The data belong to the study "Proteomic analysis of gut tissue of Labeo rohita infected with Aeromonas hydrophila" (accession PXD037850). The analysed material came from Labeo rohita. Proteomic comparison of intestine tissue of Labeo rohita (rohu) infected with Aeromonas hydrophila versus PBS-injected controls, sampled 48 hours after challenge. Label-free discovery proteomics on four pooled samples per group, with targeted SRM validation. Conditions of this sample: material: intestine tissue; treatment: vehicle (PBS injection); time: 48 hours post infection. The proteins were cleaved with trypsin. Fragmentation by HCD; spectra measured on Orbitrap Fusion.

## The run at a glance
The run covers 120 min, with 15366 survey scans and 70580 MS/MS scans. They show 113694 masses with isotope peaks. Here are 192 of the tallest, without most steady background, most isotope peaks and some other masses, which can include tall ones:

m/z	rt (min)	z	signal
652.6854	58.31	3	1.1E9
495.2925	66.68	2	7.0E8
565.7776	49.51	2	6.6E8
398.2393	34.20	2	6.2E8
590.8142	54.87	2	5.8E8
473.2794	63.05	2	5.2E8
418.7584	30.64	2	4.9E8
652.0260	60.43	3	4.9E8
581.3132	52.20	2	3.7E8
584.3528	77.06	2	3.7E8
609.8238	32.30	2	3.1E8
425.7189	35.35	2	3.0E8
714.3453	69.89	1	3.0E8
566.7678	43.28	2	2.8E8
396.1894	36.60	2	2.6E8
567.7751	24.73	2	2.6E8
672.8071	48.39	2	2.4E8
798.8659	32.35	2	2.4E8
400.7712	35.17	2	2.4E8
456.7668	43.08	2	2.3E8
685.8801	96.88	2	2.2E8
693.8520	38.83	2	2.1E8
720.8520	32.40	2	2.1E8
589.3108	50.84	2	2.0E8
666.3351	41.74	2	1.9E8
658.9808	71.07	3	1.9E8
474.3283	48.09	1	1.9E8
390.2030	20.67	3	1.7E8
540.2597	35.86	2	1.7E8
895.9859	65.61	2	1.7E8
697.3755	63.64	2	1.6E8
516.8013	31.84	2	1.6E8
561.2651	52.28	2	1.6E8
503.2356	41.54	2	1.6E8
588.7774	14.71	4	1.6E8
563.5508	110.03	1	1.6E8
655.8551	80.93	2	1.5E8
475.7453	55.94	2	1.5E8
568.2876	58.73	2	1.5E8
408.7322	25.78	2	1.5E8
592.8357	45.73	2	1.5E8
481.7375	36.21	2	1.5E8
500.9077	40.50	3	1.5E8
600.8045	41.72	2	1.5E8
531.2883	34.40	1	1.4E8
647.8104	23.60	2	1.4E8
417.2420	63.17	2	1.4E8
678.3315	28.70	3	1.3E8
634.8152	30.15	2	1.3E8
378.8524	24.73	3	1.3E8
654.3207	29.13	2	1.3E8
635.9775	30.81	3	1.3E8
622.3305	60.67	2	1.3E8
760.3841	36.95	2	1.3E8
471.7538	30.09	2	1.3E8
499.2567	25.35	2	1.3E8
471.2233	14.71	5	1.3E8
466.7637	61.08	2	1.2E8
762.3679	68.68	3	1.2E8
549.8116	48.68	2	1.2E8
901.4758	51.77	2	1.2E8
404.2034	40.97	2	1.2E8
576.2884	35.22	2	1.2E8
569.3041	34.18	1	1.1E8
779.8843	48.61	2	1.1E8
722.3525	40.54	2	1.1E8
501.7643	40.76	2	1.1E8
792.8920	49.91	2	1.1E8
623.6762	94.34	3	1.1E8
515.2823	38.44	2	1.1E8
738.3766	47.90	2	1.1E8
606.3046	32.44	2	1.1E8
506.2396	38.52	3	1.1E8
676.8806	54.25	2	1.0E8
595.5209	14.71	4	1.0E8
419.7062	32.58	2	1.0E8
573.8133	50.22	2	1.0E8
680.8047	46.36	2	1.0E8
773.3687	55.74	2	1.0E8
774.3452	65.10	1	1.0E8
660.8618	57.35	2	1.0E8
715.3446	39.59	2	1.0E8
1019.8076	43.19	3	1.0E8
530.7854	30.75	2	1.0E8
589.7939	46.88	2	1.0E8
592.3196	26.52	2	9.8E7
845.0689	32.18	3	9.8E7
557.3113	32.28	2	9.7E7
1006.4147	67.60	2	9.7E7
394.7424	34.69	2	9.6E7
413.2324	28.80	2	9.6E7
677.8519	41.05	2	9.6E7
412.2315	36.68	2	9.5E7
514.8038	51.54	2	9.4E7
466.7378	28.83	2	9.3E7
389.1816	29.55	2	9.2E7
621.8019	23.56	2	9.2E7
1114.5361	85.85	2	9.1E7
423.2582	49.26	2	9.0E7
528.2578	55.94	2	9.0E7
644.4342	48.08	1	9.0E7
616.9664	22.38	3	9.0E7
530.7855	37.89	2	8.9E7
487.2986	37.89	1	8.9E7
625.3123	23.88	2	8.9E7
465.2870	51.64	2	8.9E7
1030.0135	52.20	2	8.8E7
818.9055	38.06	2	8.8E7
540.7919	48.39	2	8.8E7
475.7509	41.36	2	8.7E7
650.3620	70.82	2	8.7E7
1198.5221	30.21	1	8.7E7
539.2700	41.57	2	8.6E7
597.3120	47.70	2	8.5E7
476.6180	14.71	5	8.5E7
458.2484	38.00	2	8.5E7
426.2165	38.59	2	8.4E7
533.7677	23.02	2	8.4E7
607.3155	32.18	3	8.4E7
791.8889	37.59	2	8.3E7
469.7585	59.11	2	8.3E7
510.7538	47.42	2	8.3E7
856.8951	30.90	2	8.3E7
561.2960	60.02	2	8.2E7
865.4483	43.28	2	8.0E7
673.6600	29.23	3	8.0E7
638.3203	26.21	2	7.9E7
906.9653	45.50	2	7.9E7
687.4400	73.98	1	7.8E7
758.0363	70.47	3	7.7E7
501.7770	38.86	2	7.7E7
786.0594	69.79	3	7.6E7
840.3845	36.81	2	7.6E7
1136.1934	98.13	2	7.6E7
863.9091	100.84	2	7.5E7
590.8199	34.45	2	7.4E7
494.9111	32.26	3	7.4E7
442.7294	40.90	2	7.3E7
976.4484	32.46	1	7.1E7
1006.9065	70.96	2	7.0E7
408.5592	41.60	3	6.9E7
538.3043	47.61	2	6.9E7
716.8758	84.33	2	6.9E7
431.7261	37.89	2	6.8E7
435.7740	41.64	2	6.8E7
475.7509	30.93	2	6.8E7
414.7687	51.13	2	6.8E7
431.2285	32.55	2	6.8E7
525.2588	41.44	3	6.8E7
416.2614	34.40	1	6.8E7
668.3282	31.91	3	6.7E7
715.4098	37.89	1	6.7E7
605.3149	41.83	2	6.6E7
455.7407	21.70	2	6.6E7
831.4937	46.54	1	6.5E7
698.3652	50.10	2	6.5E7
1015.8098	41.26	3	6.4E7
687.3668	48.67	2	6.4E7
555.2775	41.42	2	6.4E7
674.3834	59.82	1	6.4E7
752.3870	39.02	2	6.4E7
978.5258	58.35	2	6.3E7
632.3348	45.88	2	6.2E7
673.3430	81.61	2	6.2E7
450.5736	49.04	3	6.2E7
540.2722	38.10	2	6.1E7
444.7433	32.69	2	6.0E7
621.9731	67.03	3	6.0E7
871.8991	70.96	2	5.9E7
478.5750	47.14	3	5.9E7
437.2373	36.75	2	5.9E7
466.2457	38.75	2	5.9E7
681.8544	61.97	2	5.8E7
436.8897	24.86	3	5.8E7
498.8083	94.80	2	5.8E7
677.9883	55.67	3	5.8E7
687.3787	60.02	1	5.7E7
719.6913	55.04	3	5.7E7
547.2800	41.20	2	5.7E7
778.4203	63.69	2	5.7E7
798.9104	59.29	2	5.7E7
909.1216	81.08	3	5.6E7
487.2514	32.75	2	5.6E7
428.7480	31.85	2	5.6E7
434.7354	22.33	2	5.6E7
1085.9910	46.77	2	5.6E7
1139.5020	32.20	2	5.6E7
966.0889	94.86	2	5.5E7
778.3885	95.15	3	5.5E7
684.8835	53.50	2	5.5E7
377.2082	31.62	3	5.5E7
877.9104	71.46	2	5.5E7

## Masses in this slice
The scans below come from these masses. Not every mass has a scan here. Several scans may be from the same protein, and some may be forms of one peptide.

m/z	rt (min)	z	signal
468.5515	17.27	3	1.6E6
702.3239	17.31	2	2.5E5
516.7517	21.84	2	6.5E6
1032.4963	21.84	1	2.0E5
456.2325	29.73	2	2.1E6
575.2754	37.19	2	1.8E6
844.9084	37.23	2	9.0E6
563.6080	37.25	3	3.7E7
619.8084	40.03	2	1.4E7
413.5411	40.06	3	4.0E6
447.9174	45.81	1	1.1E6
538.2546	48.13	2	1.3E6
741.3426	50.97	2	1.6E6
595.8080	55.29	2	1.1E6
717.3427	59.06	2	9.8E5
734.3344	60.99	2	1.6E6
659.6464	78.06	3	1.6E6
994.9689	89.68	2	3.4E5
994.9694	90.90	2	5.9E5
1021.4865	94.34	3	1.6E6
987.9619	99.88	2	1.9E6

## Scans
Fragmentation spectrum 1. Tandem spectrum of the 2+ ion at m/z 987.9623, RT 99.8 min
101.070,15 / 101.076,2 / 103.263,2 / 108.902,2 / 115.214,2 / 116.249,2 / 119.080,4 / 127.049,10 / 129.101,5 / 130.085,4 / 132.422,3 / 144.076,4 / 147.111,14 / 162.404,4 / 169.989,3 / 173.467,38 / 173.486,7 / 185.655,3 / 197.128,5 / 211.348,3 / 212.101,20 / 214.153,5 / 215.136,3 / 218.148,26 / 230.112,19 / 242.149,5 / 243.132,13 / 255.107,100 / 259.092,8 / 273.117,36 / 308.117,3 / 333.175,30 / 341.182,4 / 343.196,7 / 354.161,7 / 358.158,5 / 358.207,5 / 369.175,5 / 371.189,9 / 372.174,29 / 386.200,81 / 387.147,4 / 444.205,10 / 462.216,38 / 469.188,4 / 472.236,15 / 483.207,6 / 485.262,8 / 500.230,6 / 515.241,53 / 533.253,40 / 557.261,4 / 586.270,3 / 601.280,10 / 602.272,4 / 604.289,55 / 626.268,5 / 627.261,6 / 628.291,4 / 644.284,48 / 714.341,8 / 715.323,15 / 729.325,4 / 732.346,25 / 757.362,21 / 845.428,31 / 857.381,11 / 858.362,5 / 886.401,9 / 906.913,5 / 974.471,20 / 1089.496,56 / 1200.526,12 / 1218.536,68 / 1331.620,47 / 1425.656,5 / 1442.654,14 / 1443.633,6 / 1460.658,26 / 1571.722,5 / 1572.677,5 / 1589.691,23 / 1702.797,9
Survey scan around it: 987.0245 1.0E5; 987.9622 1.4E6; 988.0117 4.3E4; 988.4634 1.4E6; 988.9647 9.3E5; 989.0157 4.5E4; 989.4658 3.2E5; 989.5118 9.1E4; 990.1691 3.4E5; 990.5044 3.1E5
Peaks accounted for: 147.111 is y(1); 218.148 is y(2); 333.175 is y(3); 462.216 is y(4); 533.253 is y(5); 604.289 is y(6); 732.346 is y(7); 845.428 is y(8); 974.471 is y(9); 1089.496 is y(10); 1218.536 is y(11); 1331.620 is y(12); 1460.658 is y(13); 1589.691 is y(14); 1702.797 is y(15); 273.117 is b(2); 386.200 is b(3); 515.241 is b(4); 644.284 is b(5); 757.362 is b(6); 886.401 is b(7); 1442.654 is b(12); 129.101 is y(1)-H2O; 130.085 is y(1)-NH3; 444.205 is y(4)-H2O; 714.341 is y(7)-H2O; 715.323 is y(7)-NH3; 1200.526 is y(11)-H2O; 1443.633 is y(13)-NH3; 1572.677 is y(14)-NH3; 906.913 is y(16)-H2O^2; 255.107 is b(2)-H2O; 369.175 is b(3)-NH3; 626.268 is b(5)-H2O; 627.261 is b(5)-NH3; 358.207 is a(3); 214.153 is int QL-CO; 215.136 is int LE-CO; 242.149 is int QL; 243.132 is int LE; 259.092 is int EE; 354.161 is int LEE-H2O; 358.158 is int LED; 371.189 is int QLE; 372.174 is int LEE; 387.147 is int AAED; 500.230 is int QLEE; 101.070 is Q immonium
Best hit: (carb)-TQLEELEDELQAAEDAK
Posterior probability: 90%

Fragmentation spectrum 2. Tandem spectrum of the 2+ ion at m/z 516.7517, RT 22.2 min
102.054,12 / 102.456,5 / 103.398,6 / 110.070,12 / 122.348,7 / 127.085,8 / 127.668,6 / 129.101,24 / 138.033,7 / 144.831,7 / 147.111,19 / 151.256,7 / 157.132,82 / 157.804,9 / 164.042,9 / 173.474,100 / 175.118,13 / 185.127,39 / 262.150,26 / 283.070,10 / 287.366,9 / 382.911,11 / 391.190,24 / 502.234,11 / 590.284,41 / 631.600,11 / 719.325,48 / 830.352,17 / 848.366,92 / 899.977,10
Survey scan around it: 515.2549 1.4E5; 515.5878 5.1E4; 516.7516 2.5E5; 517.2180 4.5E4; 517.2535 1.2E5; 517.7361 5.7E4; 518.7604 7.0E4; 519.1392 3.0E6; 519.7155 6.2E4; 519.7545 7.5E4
Peaks accounted for: 175.118 is y(1); 262.150 is y(2); 391.190 is y(3); 590.284 is y(5); 719.325 is y(6); 848.366 is y(7); 185.127 is b(2); 830.352 is y(7)-H2O; 157.132 is a(2); 102.054 is E immonium
Best hit: ALEEAQESR
Posterior probability: 99%

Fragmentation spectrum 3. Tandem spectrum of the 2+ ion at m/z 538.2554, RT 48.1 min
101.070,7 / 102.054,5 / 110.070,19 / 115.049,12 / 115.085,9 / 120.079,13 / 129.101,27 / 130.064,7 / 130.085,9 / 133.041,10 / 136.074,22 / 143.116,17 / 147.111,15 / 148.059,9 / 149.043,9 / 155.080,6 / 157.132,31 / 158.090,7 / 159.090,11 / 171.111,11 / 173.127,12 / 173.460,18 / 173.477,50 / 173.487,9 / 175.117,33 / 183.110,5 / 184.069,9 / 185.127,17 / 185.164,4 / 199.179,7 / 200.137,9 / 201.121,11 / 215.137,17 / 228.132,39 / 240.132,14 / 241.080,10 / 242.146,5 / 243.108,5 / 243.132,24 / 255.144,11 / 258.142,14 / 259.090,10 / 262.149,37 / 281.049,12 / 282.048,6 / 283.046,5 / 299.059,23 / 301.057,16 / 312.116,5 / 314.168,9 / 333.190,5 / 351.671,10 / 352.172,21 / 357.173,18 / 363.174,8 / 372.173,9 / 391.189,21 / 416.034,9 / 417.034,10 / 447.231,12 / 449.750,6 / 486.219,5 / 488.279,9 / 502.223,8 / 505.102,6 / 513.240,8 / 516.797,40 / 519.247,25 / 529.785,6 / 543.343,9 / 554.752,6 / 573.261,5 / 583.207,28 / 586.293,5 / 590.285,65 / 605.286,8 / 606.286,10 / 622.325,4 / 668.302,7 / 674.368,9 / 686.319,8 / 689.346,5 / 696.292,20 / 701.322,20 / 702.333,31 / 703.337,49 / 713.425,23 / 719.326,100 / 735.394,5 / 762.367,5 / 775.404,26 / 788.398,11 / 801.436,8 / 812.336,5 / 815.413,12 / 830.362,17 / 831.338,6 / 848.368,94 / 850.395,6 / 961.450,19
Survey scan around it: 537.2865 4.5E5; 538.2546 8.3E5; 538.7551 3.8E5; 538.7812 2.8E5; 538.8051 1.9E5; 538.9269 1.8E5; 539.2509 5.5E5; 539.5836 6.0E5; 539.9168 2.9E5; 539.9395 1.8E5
Relative to scan 2, the neutral mass is about 43.01 Da heavier. Recurring here: scan 2's y(1), y(2), y(3), y(5), y(6) and y(7). Shifted by that mass: scan 2's b(2) to 228.132.
Peaks accounted for: 175.117 is y(1); 262.149 is y(2); 391.189 is y(3); 519.247 is y(4); 590.285 is y(5); 719.326 is y(6); 848.368 is y(7); 961.450 is y(8); 115.049 is b(1); 228.132 is b(2); 357.173 is b(3); 486.219 is b(4); 158.090 is y(1)-NH3; 502.223 is y(4)-NH3; 573.261 is y(5)-NH3; 701.322 is y(6)-H2O; 830.362 is y(7)-H2O; 831.338 is y(7)-NH3; 200.137 is a(2); 372.173 is int LEE; 101.070 is Q immonium; 102.054 is E immonium
Best hit: (carb)-ALEEAQESR
Posterior probability: 90%

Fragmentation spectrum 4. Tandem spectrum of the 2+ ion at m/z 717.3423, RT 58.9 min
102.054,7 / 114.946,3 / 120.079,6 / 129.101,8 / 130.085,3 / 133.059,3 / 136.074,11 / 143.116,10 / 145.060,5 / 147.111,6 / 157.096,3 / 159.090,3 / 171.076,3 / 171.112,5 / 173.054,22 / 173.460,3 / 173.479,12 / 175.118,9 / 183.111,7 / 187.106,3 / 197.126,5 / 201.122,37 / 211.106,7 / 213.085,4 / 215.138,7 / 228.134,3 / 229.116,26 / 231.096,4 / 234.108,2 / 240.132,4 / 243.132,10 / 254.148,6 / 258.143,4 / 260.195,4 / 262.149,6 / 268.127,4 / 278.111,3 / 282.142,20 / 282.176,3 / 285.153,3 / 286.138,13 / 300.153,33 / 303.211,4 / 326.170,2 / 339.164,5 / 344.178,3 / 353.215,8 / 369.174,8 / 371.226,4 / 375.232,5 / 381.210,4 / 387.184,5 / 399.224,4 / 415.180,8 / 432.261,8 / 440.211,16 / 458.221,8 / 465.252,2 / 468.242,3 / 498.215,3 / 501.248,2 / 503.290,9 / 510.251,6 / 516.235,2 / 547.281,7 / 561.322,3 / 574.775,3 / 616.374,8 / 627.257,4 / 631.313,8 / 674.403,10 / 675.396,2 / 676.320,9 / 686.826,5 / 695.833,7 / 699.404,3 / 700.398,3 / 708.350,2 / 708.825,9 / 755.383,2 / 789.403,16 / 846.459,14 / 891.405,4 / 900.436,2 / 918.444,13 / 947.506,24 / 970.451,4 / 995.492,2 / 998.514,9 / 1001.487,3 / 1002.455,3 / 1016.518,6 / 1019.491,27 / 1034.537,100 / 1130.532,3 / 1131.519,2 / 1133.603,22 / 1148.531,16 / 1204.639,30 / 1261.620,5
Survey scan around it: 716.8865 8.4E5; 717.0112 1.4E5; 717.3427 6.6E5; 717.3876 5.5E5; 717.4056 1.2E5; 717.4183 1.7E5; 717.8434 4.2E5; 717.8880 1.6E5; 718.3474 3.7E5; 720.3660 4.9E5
Peaks accounted for: 147.111 is y(1); 303.211 is y(2); 547.281 is y(4); 676.320 is y(5); 789.403 is y(6); 918.444 is y(7); 1019.491 is y(8); 510.251 is y(8)^2; 1148.531 is y(9); 574.775 is y(9)^2; 1261.620 is y(10); 631.313 is y(10)^2; 173.054 is b(1); 286.138 is b(2); 415.180 is b(3); 129.101 is y(1)-H2O; 130.085 is y(1)-NH3; 900.436 is y(7)-H2O; 1001.487 is y(8)-H2O; 1002.455 is y(8)-NH3; 501.248 is y(8)-H2O^2; 1130.532 is y(9)-H2O; 1131.519 is y(9)-NH3; 268.127 is b(2)-H2O; 498.215 is b(4)-H2O; 627.257 is b(5)-H2O; 145.060 is a(1); 258.143 is a(2); 387.184 is a(3); 708.825 is prec-NH3^2; 326.170 is int LET-H2O; 344.178 is int LET; 102.054 is E immonium
Best hit: (carb)-ELETELEDERK
Posterior probability: 90%

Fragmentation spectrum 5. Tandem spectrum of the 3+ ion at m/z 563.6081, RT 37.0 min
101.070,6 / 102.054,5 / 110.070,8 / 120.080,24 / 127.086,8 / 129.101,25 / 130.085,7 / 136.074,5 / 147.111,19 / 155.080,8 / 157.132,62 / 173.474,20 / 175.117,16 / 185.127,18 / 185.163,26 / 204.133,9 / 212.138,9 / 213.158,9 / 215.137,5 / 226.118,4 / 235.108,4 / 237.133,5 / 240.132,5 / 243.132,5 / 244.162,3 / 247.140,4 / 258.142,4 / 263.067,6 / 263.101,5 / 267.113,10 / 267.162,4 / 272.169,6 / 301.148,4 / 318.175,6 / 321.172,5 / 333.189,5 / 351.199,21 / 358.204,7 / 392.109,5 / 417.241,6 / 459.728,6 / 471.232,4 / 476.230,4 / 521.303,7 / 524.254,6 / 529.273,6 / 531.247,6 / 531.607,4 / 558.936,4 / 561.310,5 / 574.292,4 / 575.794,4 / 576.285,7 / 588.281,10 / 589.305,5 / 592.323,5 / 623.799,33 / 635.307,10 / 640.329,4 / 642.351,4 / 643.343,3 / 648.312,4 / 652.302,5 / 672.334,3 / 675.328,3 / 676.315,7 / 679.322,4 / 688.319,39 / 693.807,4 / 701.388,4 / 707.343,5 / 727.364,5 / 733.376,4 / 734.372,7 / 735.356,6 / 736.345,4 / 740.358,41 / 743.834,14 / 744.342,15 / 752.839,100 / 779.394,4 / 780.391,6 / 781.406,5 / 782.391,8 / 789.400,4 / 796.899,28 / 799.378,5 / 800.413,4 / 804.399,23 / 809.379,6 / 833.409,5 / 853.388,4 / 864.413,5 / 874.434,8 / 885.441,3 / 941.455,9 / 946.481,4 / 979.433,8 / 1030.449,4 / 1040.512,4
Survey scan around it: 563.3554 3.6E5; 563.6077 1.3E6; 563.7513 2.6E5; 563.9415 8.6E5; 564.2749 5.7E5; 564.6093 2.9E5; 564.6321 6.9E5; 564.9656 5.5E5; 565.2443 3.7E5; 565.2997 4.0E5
Peaks accounted for: 175.117 is y(1); 417.241 is y(3); 675.328 is y(5); 459.728 is y(7)^2; 524.254 is y(8)^2; 588.281 is y(9)^2; 623.799 is y(10)^2; 688.319 is y(11)^2; 752.839 is y(12)^2; 809.379 is y(13)^2; 185.127 is b(2); 743.834 is y(12)-H2O^2; 157.132 is a(2); 101.070 is Q immonium; 102.054 is E immonium; 744.342 is y(12)-H2O^2+i
Best hit: ALEEAQESREELER
Posterior probability: 99%

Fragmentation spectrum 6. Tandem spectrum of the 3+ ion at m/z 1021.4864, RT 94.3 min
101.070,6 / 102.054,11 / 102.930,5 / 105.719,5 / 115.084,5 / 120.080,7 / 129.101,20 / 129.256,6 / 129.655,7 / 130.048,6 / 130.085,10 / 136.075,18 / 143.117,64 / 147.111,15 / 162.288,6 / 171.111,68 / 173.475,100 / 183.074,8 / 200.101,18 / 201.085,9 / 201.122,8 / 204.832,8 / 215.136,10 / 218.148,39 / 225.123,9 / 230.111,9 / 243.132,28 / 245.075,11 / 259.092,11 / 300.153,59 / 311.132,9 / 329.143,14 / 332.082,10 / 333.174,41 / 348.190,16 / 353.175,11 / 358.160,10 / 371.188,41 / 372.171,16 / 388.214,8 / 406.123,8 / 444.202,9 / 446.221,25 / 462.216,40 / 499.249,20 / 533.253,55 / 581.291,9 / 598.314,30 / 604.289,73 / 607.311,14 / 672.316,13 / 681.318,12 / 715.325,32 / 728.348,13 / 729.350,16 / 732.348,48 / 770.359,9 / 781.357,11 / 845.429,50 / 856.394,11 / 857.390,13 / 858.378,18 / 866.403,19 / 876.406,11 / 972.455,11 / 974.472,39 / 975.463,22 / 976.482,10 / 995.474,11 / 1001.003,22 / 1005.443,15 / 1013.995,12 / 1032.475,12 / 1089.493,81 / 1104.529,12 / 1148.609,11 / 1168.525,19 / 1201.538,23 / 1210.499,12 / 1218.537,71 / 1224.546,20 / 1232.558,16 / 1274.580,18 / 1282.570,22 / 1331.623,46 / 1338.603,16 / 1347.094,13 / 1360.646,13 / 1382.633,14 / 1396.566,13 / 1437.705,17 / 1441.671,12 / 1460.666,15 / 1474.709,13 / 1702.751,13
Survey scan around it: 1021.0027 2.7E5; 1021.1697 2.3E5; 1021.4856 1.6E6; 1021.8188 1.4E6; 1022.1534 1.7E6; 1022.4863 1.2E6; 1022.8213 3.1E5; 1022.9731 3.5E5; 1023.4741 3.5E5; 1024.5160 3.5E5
Compared with scan 1, this peptide measures about 1087.53 Da heavier. Recurring here: that scan's y(6), y(7), y(8), y(9), y(10), y(11), y(12) and y(13).
Peaks accounted for: 147.111 is y(1); 218.148 is y(2); 333.174 is y(3); 462.216 is y(4); 533.253 is y(5); 604.289 is y(6); 732.348 is y(7); 845.429 is y(8); 974.472 is y(9); 1089.493 is y(10); 1218.537 is y(11); 1331.623 is y(12); 1460.666 is y(13); 1168.525 is y(20)^2; 171.111 is b(2); 300.153 is b(3); 371.188 is b(4); 499.249 is b(5); 598.314 is b(6); 856.394 is b(8); 866.403 is b(15)^2; 129.101 is y(1)-H2O; 130.085 is y(1)-NH3; 201.122 is y(2)-NH3; 444.202 is y(4)-H2O; 715.325 is y(7)-NH3; 358.160 is y(7)-NH3^2; 1224.546 is y(21)-NH3^2; 353.175 is b(4)-H2O; 581.291 is b(6)-NH3; 728.348 is b(13)-H2O^2; 857.390 is b(15)-H2O^2; 143.117 is a(2); 183.074 is int EA-H2O; 200.101 is int AQ; 201.085 is int EA; 215.136 is int LE-CO; 225.123 is int LE-H2O; 230.111 is int TQ; 243.132 is int LE; 245.075 is int ED; 259.092 is int EE; 311.132 is int EAQ-H2O; 329.143 is int EAQ; 372.171 is int LEE; 406.123 is int EEM(ox); 101.070 is Q immonium; 102.054 is E immonium
Best hit: GLEAQVEEM(ox)KTQLEELEDELQAAEDAK
Posterior probability: 99%

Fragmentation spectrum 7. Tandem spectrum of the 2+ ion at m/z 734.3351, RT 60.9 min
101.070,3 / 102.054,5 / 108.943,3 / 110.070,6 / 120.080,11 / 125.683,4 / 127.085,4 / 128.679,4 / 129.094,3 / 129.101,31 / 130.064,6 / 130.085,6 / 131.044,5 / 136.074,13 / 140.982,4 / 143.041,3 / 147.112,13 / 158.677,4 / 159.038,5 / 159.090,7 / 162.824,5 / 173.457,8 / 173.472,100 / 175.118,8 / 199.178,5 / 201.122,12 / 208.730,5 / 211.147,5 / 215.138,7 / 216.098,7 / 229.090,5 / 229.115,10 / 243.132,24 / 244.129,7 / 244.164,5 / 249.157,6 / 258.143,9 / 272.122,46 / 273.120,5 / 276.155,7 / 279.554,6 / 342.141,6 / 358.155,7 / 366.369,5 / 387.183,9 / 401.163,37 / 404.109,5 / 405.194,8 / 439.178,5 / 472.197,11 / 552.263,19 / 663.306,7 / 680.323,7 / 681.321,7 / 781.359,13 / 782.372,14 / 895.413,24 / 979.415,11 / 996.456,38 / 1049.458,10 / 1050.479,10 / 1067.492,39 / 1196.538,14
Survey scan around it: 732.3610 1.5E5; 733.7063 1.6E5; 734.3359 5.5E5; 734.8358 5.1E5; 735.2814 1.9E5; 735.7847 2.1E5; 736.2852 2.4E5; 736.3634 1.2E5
Peaks accounted for: 147.112 is y(1); 276.155 is y(2); 405.194 is y(3); 552.263 is y(4); 680.323 is y(5); 781.359 is y(6); 895.413 is y(7); 996.456 is y(8); 1067.492 is y(9); 1196.538 is y(10); 159.038 is b(1); 272.122 is b(2); 401.163 is b(3); 472.197 is b(4); 129.101 is y(1)-H2O; 130.085 is y(1)-NH3; 258.143 is y(2)-H2O; 387.183 is y(3)-H2O; 663.306 is y(5)-NH3; 979.415 is y(8)-NH3; 1050.479 is y(9)-NH3; 131.044 is a(1); 244.129 is a(2); 215.138 is int LE-CO; 216.098 is int TN; 243.132 is int LE; 101.070 is Q immonium; 102.054 is E immonium; 120.080 is F immonium
Best hit: (carb)-DLEATNTQFEEK
Posterior probability: 85%

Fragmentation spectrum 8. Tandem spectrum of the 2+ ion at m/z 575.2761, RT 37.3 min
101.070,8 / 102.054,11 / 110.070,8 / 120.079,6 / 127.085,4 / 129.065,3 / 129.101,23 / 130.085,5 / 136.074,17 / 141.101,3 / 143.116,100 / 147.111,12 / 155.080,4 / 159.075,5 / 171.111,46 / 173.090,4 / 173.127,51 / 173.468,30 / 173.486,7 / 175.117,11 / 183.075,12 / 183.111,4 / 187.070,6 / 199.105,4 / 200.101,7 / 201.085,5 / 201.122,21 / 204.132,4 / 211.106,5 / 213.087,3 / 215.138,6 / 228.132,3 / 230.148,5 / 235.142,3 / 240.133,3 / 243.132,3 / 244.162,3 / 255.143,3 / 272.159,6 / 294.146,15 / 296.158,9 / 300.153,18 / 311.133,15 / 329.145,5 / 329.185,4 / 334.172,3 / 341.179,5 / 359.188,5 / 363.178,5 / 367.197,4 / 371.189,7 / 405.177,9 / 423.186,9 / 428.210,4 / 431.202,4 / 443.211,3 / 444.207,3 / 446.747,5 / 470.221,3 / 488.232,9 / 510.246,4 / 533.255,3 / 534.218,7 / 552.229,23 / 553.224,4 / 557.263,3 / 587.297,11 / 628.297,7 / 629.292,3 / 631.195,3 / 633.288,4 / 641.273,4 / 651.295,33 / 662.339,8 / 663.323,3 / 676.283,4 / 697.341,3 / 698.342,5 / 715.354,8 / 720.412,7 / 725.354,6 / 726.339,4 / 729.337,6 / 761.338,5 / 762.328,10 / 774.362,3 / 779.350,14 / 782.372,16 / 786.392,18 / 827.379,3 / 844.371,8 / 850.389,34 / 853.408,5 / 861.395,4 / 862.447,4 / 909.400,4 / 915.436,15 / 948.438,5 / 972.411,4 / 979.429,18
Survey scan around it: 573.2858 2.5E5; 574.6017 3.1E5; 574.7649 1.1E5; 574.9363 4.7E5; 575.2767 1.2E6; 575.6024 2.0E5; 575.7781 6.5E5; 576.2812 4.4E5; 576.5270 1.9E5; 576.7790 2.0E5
Relative to scan 6, this peptide measures about 1912.90 Da lighter. Shared peaks include that scan's b(2), b(3), b(4) and y(1).
Peaks accounted for: 147.111 is y(1); 294.146 is y(2); 423.186 is y(3); 552.229 is y(4); 651.295 is y(5); 779.350 is y(6); 850.389 is y(7); 979.429 is y(8); 171.111 is b(2); 300.153 is b(3); 371.189 is b(4); 129.101 is y(1)-H2O; 130.085 is y(1)-NH3; 230.148 is y(2)-CH4SO; 359.188 is y(3)-CH4SO; 405.177 is y(3)-H2O; 488.232 is y(4)-CH4SO; 534.218 is y(4)-H2O; 587.297 is y(5)-CH4SO; 633.288 is y(5)-H2O; 715.354 is y(6)-CH4SO; 761.338 is y(6)-H2O; 762.328 is y(6)-NH3; 786.392 is y(7)-CH4SO; 915.436 is y(8)-CH4SO; 143.116 is a(2); 272.159 is a(3); 311.133 is int EAQ-H2O; 329.145 is int EAQ; 428.210 is int EAQV; 101.070 is Q immonium; 102.054 is E immonium
Best hit: GLEAQVEEM(ox)K
Posterior probability: 99%

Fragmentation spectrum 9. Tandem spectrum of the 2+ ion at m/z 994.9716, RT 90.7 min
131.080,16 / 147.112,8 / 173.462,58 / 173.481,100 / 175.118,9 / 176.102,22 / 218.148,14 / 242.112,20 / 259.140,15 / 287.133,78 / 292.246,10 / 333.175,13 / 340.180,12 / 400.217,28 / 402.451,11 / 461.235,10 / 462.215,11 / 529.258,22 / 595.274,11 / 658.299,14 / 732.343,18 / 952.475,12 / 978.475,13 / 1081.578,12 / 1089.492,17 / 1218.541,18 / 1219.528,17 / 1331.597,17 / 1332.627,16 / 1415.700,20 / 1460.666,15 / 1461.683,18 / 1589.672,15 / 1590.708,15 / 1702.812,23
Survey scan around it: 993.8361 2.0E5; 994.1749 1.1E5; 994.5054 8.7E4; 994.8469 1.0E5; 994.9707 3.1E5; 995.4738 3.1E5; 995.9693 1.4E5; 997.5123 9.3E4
Against scan 1, this peptide measures about 14.02 Da heavier. The peaks in common include that scan's y(1), y(2), y(3), y(4), y(7), y(10), y(11) and y(13). Shifted by that mass: scan 1's b(2) to 287.133, b(3) to 400.217, b(4) to 529.258, b(5) to 658.299.
Peaks accounted for: 147.112 is y(1); 218.148 is y(2); 333.175 is y(3); 462.215 is y(4); 732.343 is y(7); 1089.492 is y(10); 1218.541 is y(11); 1460.666 is y(13); 287.133 is b(2); 400.217 is b(3); 529.258 is b(4); 658.299 is b(5); 131.080 is a(1); 259.140 is a(2)
Best hit: (cam)-TQLEELEDELQAAEDAK
Posterior probability: 65%

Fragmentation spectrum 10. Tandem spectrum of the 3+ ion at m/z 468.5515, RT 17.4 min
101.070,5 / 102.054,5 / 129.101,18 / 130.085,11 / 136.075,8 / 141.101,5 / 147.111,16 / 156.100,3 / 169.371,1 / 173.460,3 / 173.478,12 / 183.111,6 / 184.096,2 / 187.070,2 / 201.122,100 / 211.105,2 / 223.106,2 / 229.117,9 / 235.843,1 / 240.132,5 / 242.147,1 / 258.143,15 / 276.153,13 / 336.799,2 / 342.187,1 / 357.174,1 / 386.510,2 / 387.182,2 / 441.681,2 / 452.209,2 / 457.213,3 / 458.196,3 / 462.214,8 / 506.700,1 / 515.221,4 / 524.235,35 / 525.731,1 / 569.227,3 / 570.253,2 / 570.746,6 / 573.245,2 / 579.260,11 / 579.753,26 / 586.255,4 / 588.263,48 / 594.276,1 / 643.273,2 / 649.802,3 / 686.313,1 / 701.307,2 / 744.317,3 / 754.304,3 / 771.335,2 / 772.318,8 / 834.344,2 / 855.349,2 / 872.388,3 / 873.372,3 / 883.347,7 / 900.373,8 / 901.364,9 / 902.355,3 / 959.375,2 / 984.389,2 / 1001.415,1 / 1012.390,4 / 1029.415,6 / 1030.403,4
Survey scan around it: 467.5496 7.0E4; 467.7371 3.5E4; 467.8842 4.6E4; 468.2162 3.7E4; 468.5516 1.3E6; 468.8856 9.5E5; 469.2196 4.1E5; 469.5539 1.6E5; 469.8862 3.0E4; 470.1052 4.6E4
Peaks accounted for: 147.111 is y(1); 276.153 is y(2); 462.214 is y(4); 834.344 is y(7); 524.235 is y(9)^2; 588.263 is y(10)^2; 229.117 is b(2); 357.174 is b(3); 129.101 is y(1)-H2O; 130.085 is y(1)-NH3; 258.143 is y(2)-H2O; 387.182 is y(3)-H2O; 573.245 is y(5)-NH3; 701.307 is y(6)-H2O; 579.260 is y(10)-H2O^2; 579.753 is y(10)-NH3^2; 211.105 is b(2)-H2O; 201.122 is a(2); 187.070 is int GE; 242.147 is int LQ; 342.187 is int QGR; 457.213 is int QGRD; 458.196 is int GRDE; 101.070 is Q immonium; 102.054 is E immonium
Best hit: DLQGRDEQGEEK
Posterior probability: 99%

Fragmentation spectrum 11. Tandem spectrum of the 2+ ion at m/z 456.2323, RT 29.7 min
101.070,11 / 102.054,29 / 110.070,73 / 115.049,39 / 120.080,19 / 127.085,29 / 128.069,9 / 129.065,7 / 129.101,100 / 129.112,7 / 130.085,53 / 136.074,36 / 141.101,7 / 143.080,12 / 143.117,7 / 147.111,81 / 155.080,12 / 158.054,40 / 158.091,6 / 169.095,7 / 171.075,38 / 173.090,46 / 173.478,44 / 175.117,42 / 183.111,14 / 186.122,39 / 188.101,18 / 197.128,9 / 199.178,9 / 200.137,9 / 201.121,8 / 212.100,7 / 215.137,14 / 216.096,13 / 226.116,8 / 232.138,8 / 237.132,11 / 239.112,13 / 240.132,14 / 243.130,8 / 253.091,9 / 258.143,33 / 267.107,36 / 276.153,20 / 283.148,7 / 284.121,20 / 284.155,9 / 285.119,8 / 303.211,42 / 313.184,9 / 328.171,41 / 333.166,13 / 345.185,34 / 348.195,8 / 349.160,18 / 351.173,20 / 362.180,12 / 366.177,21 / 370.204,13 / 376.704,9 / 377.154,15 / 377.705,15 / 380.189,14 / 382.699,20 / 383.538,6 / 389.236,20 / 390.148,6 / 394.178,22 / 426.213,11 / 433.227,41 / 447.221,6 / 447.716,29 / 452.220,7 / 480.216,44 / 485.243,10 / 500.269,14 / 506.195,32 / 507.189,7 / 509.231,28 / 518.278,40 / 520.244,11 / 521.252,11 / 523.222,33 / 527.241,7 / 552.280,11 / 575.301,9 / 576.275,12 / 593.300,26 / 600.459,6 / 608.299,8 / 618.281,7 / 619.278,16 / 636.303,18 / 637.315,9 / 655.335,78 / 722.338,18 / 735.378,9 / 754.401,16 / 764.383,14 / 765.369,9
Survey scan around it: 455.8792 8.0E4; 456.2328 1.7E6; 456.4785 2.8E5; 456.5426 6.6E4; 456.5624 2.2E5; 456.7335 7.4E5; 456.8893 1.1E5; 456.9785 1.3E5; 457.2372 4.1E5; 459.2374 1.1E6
Peaks accounted for: 147.111 is y(1); 276.153 is y(2); 389.236 is y(3); 518.278 is y(4); 655.335 is y(5); 328.171 is y(5)^2; 754.401 is y(6); 377.705 is y(6)^2; 158.054 is b(1); 394.178 is b(3); 523.222 is b(4); 636.303 is b(5); 129.101 is y(1)-H2O; 130.085 is y(1)-NH3; 258.143 is y(2)-H2O; 500.269 is y(4)-H2O; 239.112 is b(2)-H2O; 377.154 is b(3)-NH3; 506.195 is b(4)-NH3; 619.278 is b(5)-NH3; 447.221 is prec-H2O^2; 447.716 is prec-NH3^2; 362.180 is int HEL-H2O; 366.177 is int VHE; 380.189 is int HEL; 509.231 is int HELE; 102.054 is E immonium; 110.070 is H immonium
Best hit: (carb)-NVHELEK
Posterior probability: 90%

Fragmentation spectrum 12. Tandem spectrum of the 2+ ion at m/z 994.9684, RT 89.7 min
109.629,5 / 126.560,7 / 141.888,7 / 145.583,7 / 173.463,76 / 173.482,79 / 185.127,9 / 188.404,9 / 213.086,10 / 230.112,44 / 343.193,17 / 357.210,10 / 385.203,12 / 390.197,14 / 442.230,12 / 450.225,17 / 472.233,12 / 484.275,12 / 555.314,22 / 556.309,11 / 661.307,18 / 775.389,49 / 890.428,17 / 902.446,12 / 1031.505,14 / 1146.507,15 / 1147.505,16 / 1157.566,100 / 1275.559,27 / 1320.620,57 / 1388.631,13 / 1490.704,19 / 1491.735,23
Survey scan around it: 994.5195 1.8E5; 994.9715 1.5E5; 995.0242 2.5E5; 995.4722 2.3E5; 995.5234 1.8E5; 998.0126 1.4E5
Peaks accounted for: 390.197 is y(3); 661.307 is y(6); 902.446 is y(8); 1031.505 is y(9); 1146.507 is y(10); 1275.559 is y(11); 1388.631 is y(12); 230.112 is b(2); 343.193 is b(3); 472.233 is b(4); 213.086 is b(2)-NH3; 1147.505 is y(10)+i
Best hit: TQLEELEDELQAAED(cam)AK
Posterior probability: 65%
Other contenders: TQLEELEDELQAAE(cam)DAK, probability 5%
These differ only in where the modification sits.

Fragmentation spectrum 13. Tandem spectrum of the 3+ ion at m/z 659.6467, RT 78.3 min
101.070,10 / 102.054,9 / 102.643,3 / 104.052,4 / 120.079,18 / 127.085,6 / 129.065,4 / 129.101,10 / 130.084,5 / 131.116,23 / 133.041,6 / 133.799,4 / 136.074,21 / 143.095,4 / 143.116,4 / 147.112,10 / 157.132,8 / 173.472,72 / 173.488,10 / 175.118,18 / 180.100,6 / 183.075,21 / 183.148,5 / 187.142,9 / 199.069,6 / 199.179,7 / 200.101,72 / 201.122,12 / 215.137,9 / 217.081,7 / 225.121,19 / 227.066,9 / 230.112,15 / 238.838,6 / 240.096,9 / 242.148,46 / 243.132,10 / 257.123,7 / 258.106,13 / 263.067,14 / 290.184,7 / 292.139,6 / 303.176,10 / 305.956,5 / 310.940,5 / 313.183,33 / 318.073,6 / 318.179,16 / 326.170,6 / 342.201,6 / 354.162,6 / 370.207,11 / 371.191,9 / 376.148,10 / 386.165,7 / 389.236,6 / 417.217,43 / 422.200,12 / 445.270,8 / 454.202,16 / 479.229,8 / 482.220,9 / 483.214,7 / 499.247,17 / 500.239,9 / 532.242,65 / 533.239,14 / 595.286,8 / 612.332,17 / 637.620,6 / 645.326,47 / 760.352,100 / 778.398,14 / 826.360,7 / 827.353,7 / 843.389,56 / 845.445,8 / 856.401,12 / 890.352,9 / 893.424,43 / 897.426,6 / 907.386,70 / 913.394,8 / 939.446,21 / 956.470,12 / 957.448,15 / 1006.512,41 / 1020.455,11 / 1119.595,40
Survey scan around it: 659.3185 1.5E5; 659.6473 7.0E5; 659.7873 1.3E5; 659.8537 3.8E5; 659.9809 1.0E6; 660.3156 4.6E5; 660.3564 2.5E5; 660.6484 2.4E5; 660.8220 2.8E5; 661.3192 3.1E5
Peaks accounted for: 175.118 is y(1); 303.176 is y(2); 417.217 is y(3); 532.242 is y(4); 645.326 is y(5); 760.352 is y(6); 907.386 is y(7); 454.202 is y(7)^2; 242.148 is b(2); 370.207 is b(3); 499.247 is b(4); 612.332 is b(5); 856.401 is b(7); 957.448 is b(8); 843.389 is y(7)-CH4SO; 890.352 is y(7)-NH3; 422.200 is y(7)-CH4SO^2; 956.470 is y(8)-CH4SO; 225.121 is b(2)-NH3; 482.220 is b(4)-NH3; 371.191 is int QEL; 376.148 is int LM(ox)D; 386.165 is int QQE; 101.070 is Q immonium; 102.054 is E immonium; 104.052 is M immonium
Best hit: LQQELEDTLM(ox)DLDNQR
Posterior probability: 99%

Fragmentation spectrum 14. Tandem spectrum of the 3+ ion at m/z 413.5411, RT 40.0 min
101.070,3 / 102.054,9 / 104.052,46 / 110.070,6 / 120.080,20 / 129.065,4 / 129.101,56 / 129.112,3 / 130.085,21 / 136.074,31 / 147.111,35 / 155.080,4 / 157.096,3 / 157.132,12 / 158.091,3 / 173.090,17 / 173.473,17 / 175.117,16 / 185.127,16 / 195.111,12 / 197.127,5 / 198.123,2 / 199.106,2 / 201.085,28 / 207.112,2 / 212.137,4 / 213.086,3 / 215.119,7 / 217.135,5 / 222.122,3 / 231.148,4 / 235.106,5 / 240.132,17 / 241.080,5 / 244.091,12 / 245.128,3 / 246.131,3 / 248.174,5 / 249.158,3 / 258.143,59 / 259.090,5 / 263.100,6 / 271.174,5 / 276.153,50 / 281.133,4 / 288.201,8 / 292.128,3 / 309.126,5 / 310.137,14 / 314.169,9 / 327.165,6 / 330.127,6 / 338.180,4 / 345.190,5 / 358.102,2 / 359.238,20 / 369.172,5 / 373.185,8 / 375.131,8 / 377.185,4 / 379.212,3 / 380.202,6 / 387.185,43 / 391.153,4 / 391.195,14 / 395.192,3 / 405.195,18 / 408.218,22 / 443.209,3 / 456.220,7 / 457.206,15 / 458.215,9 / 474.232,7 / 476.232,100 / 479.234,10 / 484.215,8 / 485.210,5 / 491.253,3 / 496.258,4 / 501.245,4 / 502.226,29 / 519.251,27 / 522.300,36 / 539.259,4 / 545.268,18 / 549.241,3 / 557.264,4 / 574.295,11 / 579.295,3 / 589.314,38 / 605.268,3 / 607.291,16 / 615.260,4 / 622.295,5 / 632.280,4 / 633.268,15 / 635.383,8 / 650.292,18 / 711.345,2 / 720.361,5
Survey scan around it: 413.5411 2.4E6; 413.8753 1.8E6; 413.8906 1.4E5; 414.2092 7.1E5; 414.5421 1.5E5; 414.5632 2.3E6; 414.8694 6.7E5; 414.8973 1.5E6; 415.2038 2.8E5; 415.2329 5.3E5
Peaks accounted for: 147.111 is y(1); 276.153 is y(2); 405.195 is y(3); 476.232 is y(4); 589.314 is y(5); 720.361 is y(6); 391.195 is b(3); 519.251 is b(4); 650.292 is b(5); 129.101 is y(1)-H2O; 130.085 is y(1)-NH3; 258.143 is y(2)-H2O; 387.185 is y(3)-H2O; 373.185 is b(3)-H2O; 501.245 is b(4)-H2O; 502.226 is b(4)-NH3; 632.280 is b(5)-H2O; 633.268 is b(5)-NH3; 248.174 is a(2); 622.295 is a(5); 157.132 is int LA-CO; 173.090 is int AE-CO; 185.127 is int LA; 201.085 is int AE; 217.135 is int ML-CO; 235.106 is int FD-CO; 241.080 is int EE-H2O; 244.091 is int DQ; 245.128 is int ML; 259.090 is int EE; 263.100 is int FD; 314.169 is int LAE; 330.127 is int AEE; 375.131 is int DQM; 443.209 is int LAEE; 101.070 is Q immonium; 102.054 is E immonium; 104.052 is M immonium; 120.080 is F immonium
Best hit: KFDQMLAEEK
Posterior probability: 99%

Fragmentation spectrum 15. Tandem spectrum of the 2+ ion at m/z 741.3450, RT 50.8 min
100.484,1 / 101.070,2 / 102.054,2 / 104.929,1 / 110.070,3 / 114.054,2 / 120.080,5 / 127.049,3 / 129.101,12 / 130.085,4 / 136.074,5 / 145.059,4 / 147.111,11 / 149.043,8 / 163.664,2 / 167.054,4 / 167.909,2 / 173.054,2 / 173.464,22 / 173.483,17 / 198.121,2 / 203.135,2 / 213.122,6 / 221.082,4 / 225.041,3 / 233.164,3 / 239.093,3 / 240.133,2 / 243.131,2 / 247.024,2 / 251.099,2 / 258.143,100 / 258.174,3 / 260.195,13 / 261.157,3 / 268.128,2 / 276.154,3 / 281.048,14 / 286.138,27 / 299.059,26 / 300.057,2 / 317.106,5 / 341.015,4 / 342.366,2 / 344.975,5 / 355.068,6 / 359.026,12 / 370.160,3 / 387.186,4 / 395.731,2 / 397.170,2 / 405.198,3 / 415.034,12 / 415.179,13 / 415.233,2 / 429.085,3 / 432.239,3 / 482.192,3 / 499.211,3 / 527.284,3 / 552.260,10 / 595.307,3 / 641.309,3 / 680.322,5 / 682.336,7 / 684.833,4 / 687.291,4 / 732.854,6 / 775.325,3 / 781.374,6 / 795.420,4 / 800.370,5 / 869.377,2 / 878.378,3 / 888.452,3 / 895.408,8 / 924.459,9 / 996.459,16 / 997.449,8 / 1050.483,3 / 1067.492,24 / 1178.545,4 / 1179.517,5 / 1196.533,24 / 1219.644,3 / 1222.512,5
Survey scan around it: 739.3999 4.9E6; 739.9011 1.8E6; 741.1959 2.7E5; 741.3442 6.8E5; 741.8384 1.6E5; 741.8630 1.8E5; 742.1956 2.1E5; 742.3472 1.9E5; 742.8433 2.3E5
Relative to scan 7, this peptide measures about 14.02 Da heavier. The peaks in common include scan 7's y(3), y(4), y(5), y(6), y(7), y(8), y(9) and y(10). Moved by the same mass: that scan's b(1) to 173.054, b(2) to 286.138, b(3) to 415.179.
Peaks accounted for: 147.111 is y(1); 276.154 is y(2); 405.198 is y(3); 552.260 is y(4); 680.322 is y(5); 781.374 is y(6); 895.408 is y(7); 996.459 is y(8); 1067.492 is y(9); 1196.533 is y(10); 173.054 is b(1); 286.138 is b(2); 415.179 is b(3); 129.101 is y(1)-H2O; 130.085 is y(1)-NH3; 878.378 is y(7)-NH3; 1179.517 is y(10)-NH3; 268.128 is b(2)-H2O; 397.170 is b(3)-H2O; 145.059 is a(1); 258.143 is a(2); 387.186 is a(3); 243.131 is int LE; 101.070 is Q immonium; 102.054 is E immonium; 120.080 is F immonium
Best hit: (cam)-DLEATNTQFEEK
Posterior probability: 80%
Other contenders: D(cam)LEATNTQFEEK, probability 10%
These differ only in where the modification sits.

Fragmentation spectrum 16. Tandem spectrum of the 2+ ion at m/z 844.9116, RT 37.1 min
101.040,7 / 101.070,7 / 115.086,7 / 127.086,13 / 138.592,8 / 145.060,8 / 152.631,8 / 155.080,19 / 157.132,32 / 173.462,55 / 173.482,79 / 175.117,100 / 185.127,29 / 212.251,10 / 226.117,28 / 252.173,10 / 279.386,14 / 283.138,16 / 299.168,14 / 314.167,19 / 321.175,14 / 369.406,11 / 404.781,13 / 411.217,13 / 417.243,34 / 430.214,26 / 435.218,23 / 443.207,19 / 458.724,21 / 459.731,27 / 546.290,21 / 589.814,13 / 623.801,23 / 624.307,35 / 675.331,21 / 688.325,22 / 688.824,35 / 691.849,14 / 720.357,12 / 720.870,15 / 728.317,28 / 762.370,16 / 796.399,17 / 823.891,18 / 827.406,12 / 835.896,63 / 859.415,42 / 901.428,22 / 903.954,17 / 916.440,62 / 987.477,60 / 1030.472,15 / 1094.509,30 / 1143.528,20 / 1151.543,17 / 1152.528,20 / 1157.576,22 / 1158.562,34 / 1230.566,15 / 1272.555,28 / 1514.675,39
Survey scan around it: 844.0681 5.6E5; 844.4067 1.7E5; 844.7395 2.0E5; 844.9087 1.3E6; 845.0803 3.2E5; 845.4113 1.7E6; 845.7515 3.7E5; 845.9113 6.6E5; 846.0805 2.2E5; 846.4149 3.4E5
Same neutral mass as scan 5, in a different charge state and at about the same time. Recurring here: that scan's b(2), y(1), y(3), y(5), y(7)^2, y(10)^2 and y(11)^2.
Peaks accounted for: 175.117 is y(1); 417.243 is y(3); 546.290 is y(4); 675.331 is y(5); 459.731 is y(7)^2; 623.801 is y(10)^2; 688.325 is y(11)^2; 185.127 is b(2); 314.167 is b(3); 443.207 is b(4); 1143.528 is b(10); 1272.555 is b(11); 1514.675 is b(13); 901.428 is y(7)-NH3; 1030.472 is y(8)-NH3; 1157.576 is y(9)-H2O; 624.307 is b(6)-H2O; 157.132 is a(2); 835.896 is prec-H2O^2; 101.070 is Q immonium; 688.824 is y(11)^2+i
Best hit: ALEEAQESREELER
Posterior probability: 99%

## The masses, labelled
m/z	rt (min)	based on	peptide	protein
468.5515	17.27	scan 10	DLQGRDEQGEEK	Myosin-11-like isoform X1 (A0A498NNZ3)
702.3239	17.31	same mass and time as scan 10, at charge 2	DLQGRDEQGEEK	Myosin-11-like isoform X1 (A0A498NNZ3)
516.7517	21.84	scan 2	ALEEAQESR	Myosin-11-like isoform X1 (A0A498NNZ3)
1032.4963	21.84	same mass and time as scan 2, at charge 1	ALEEAQESR	Myosin-11-like isoform X1 (A0A498NNZ3)
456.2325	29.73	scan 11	(carb)-NVHELEK	Myosin-11-like isoform X1 (A0A498NNZ3)
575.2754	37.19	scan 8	GLEAQVEEM(ox)K	Myosin-11-like isoform X1 (A0A498NNZ3)
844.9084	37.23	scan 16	ALEEAQESREELER	Myosin-11-like isoform X1 (A0A498NNZ3)
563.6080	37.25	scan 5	ALEEAQESREELER	Myosin-11-like isoform X1 (A0A498NNZ3)
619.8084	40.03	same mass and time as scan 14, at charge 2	KFDQMLAEEK	Myosin-11-like isoform X1 (A0A498NNZ3)
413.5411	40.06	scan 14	KFDQMLAEEK	Myosin-11-like isoform X1 (A0A498NNZ3)
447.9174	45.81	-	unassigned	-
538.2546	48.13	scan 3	(carb)-ALEEAQESR	Myosin-11-like isoform X1 (A0A498NNZ3)
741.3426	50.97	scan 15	(cam)-DLEATNTQFEEK (site uncertain)	Myosin-11-like isoform X1 (A0A498NNZ3)
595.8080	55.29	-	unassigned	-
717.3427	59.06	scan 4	(carb)-ELETELEDERK	Myosin-11-like isoform X1 (A0A498NNZ3)
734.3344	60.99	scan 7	(carb)-DLEATNTQFEEK	Myosin-11-like isoform X1 (A0A498NNZ3)
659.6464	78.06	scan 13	LQQELEDTLM(ox)DLDNQR	Myosin-11-like isoform X1 (A0A498NNZ3)
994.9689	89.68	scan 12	TQLEELEDELQAAED(cam)AK (uncertain)	Myosin-11-like isoform X1 (A0A498NNZ3), if the peptide is right
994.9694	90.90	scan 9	(cam)-TQLEELEDELQAAEDAK (uncertain)	Myosin-11-like isoform X1 (A0A498NNZ3), if the peptide is right
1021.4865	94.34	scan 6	GLEAQVEEM(ox)KTQLEELEDELQAAEDAK	Myosin-11-like isoform X1 (A0A498NNZ3)
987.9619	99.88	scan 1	(carb)-TQLEELEDELQAAEDAK	Myosin-11-like isoform X1 (A0A498NNZ3)

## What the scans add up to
- Scans 1, 2, 3, 4, 5, 6, 7, 8, 10, 11, 13, 14, 15 and 16: 11 peptides of Myosin-11-like isoform X1 (ROHU_015601, A0A498NNZ3). These scans cover residues 1276-1287, 1301-1316, 1328-1337, 1367-1380, 1402-1408, 1412-1438, 1455-1466 and 1476-1486 of its 1816 residues. Scans 9 and 12 may belong here too.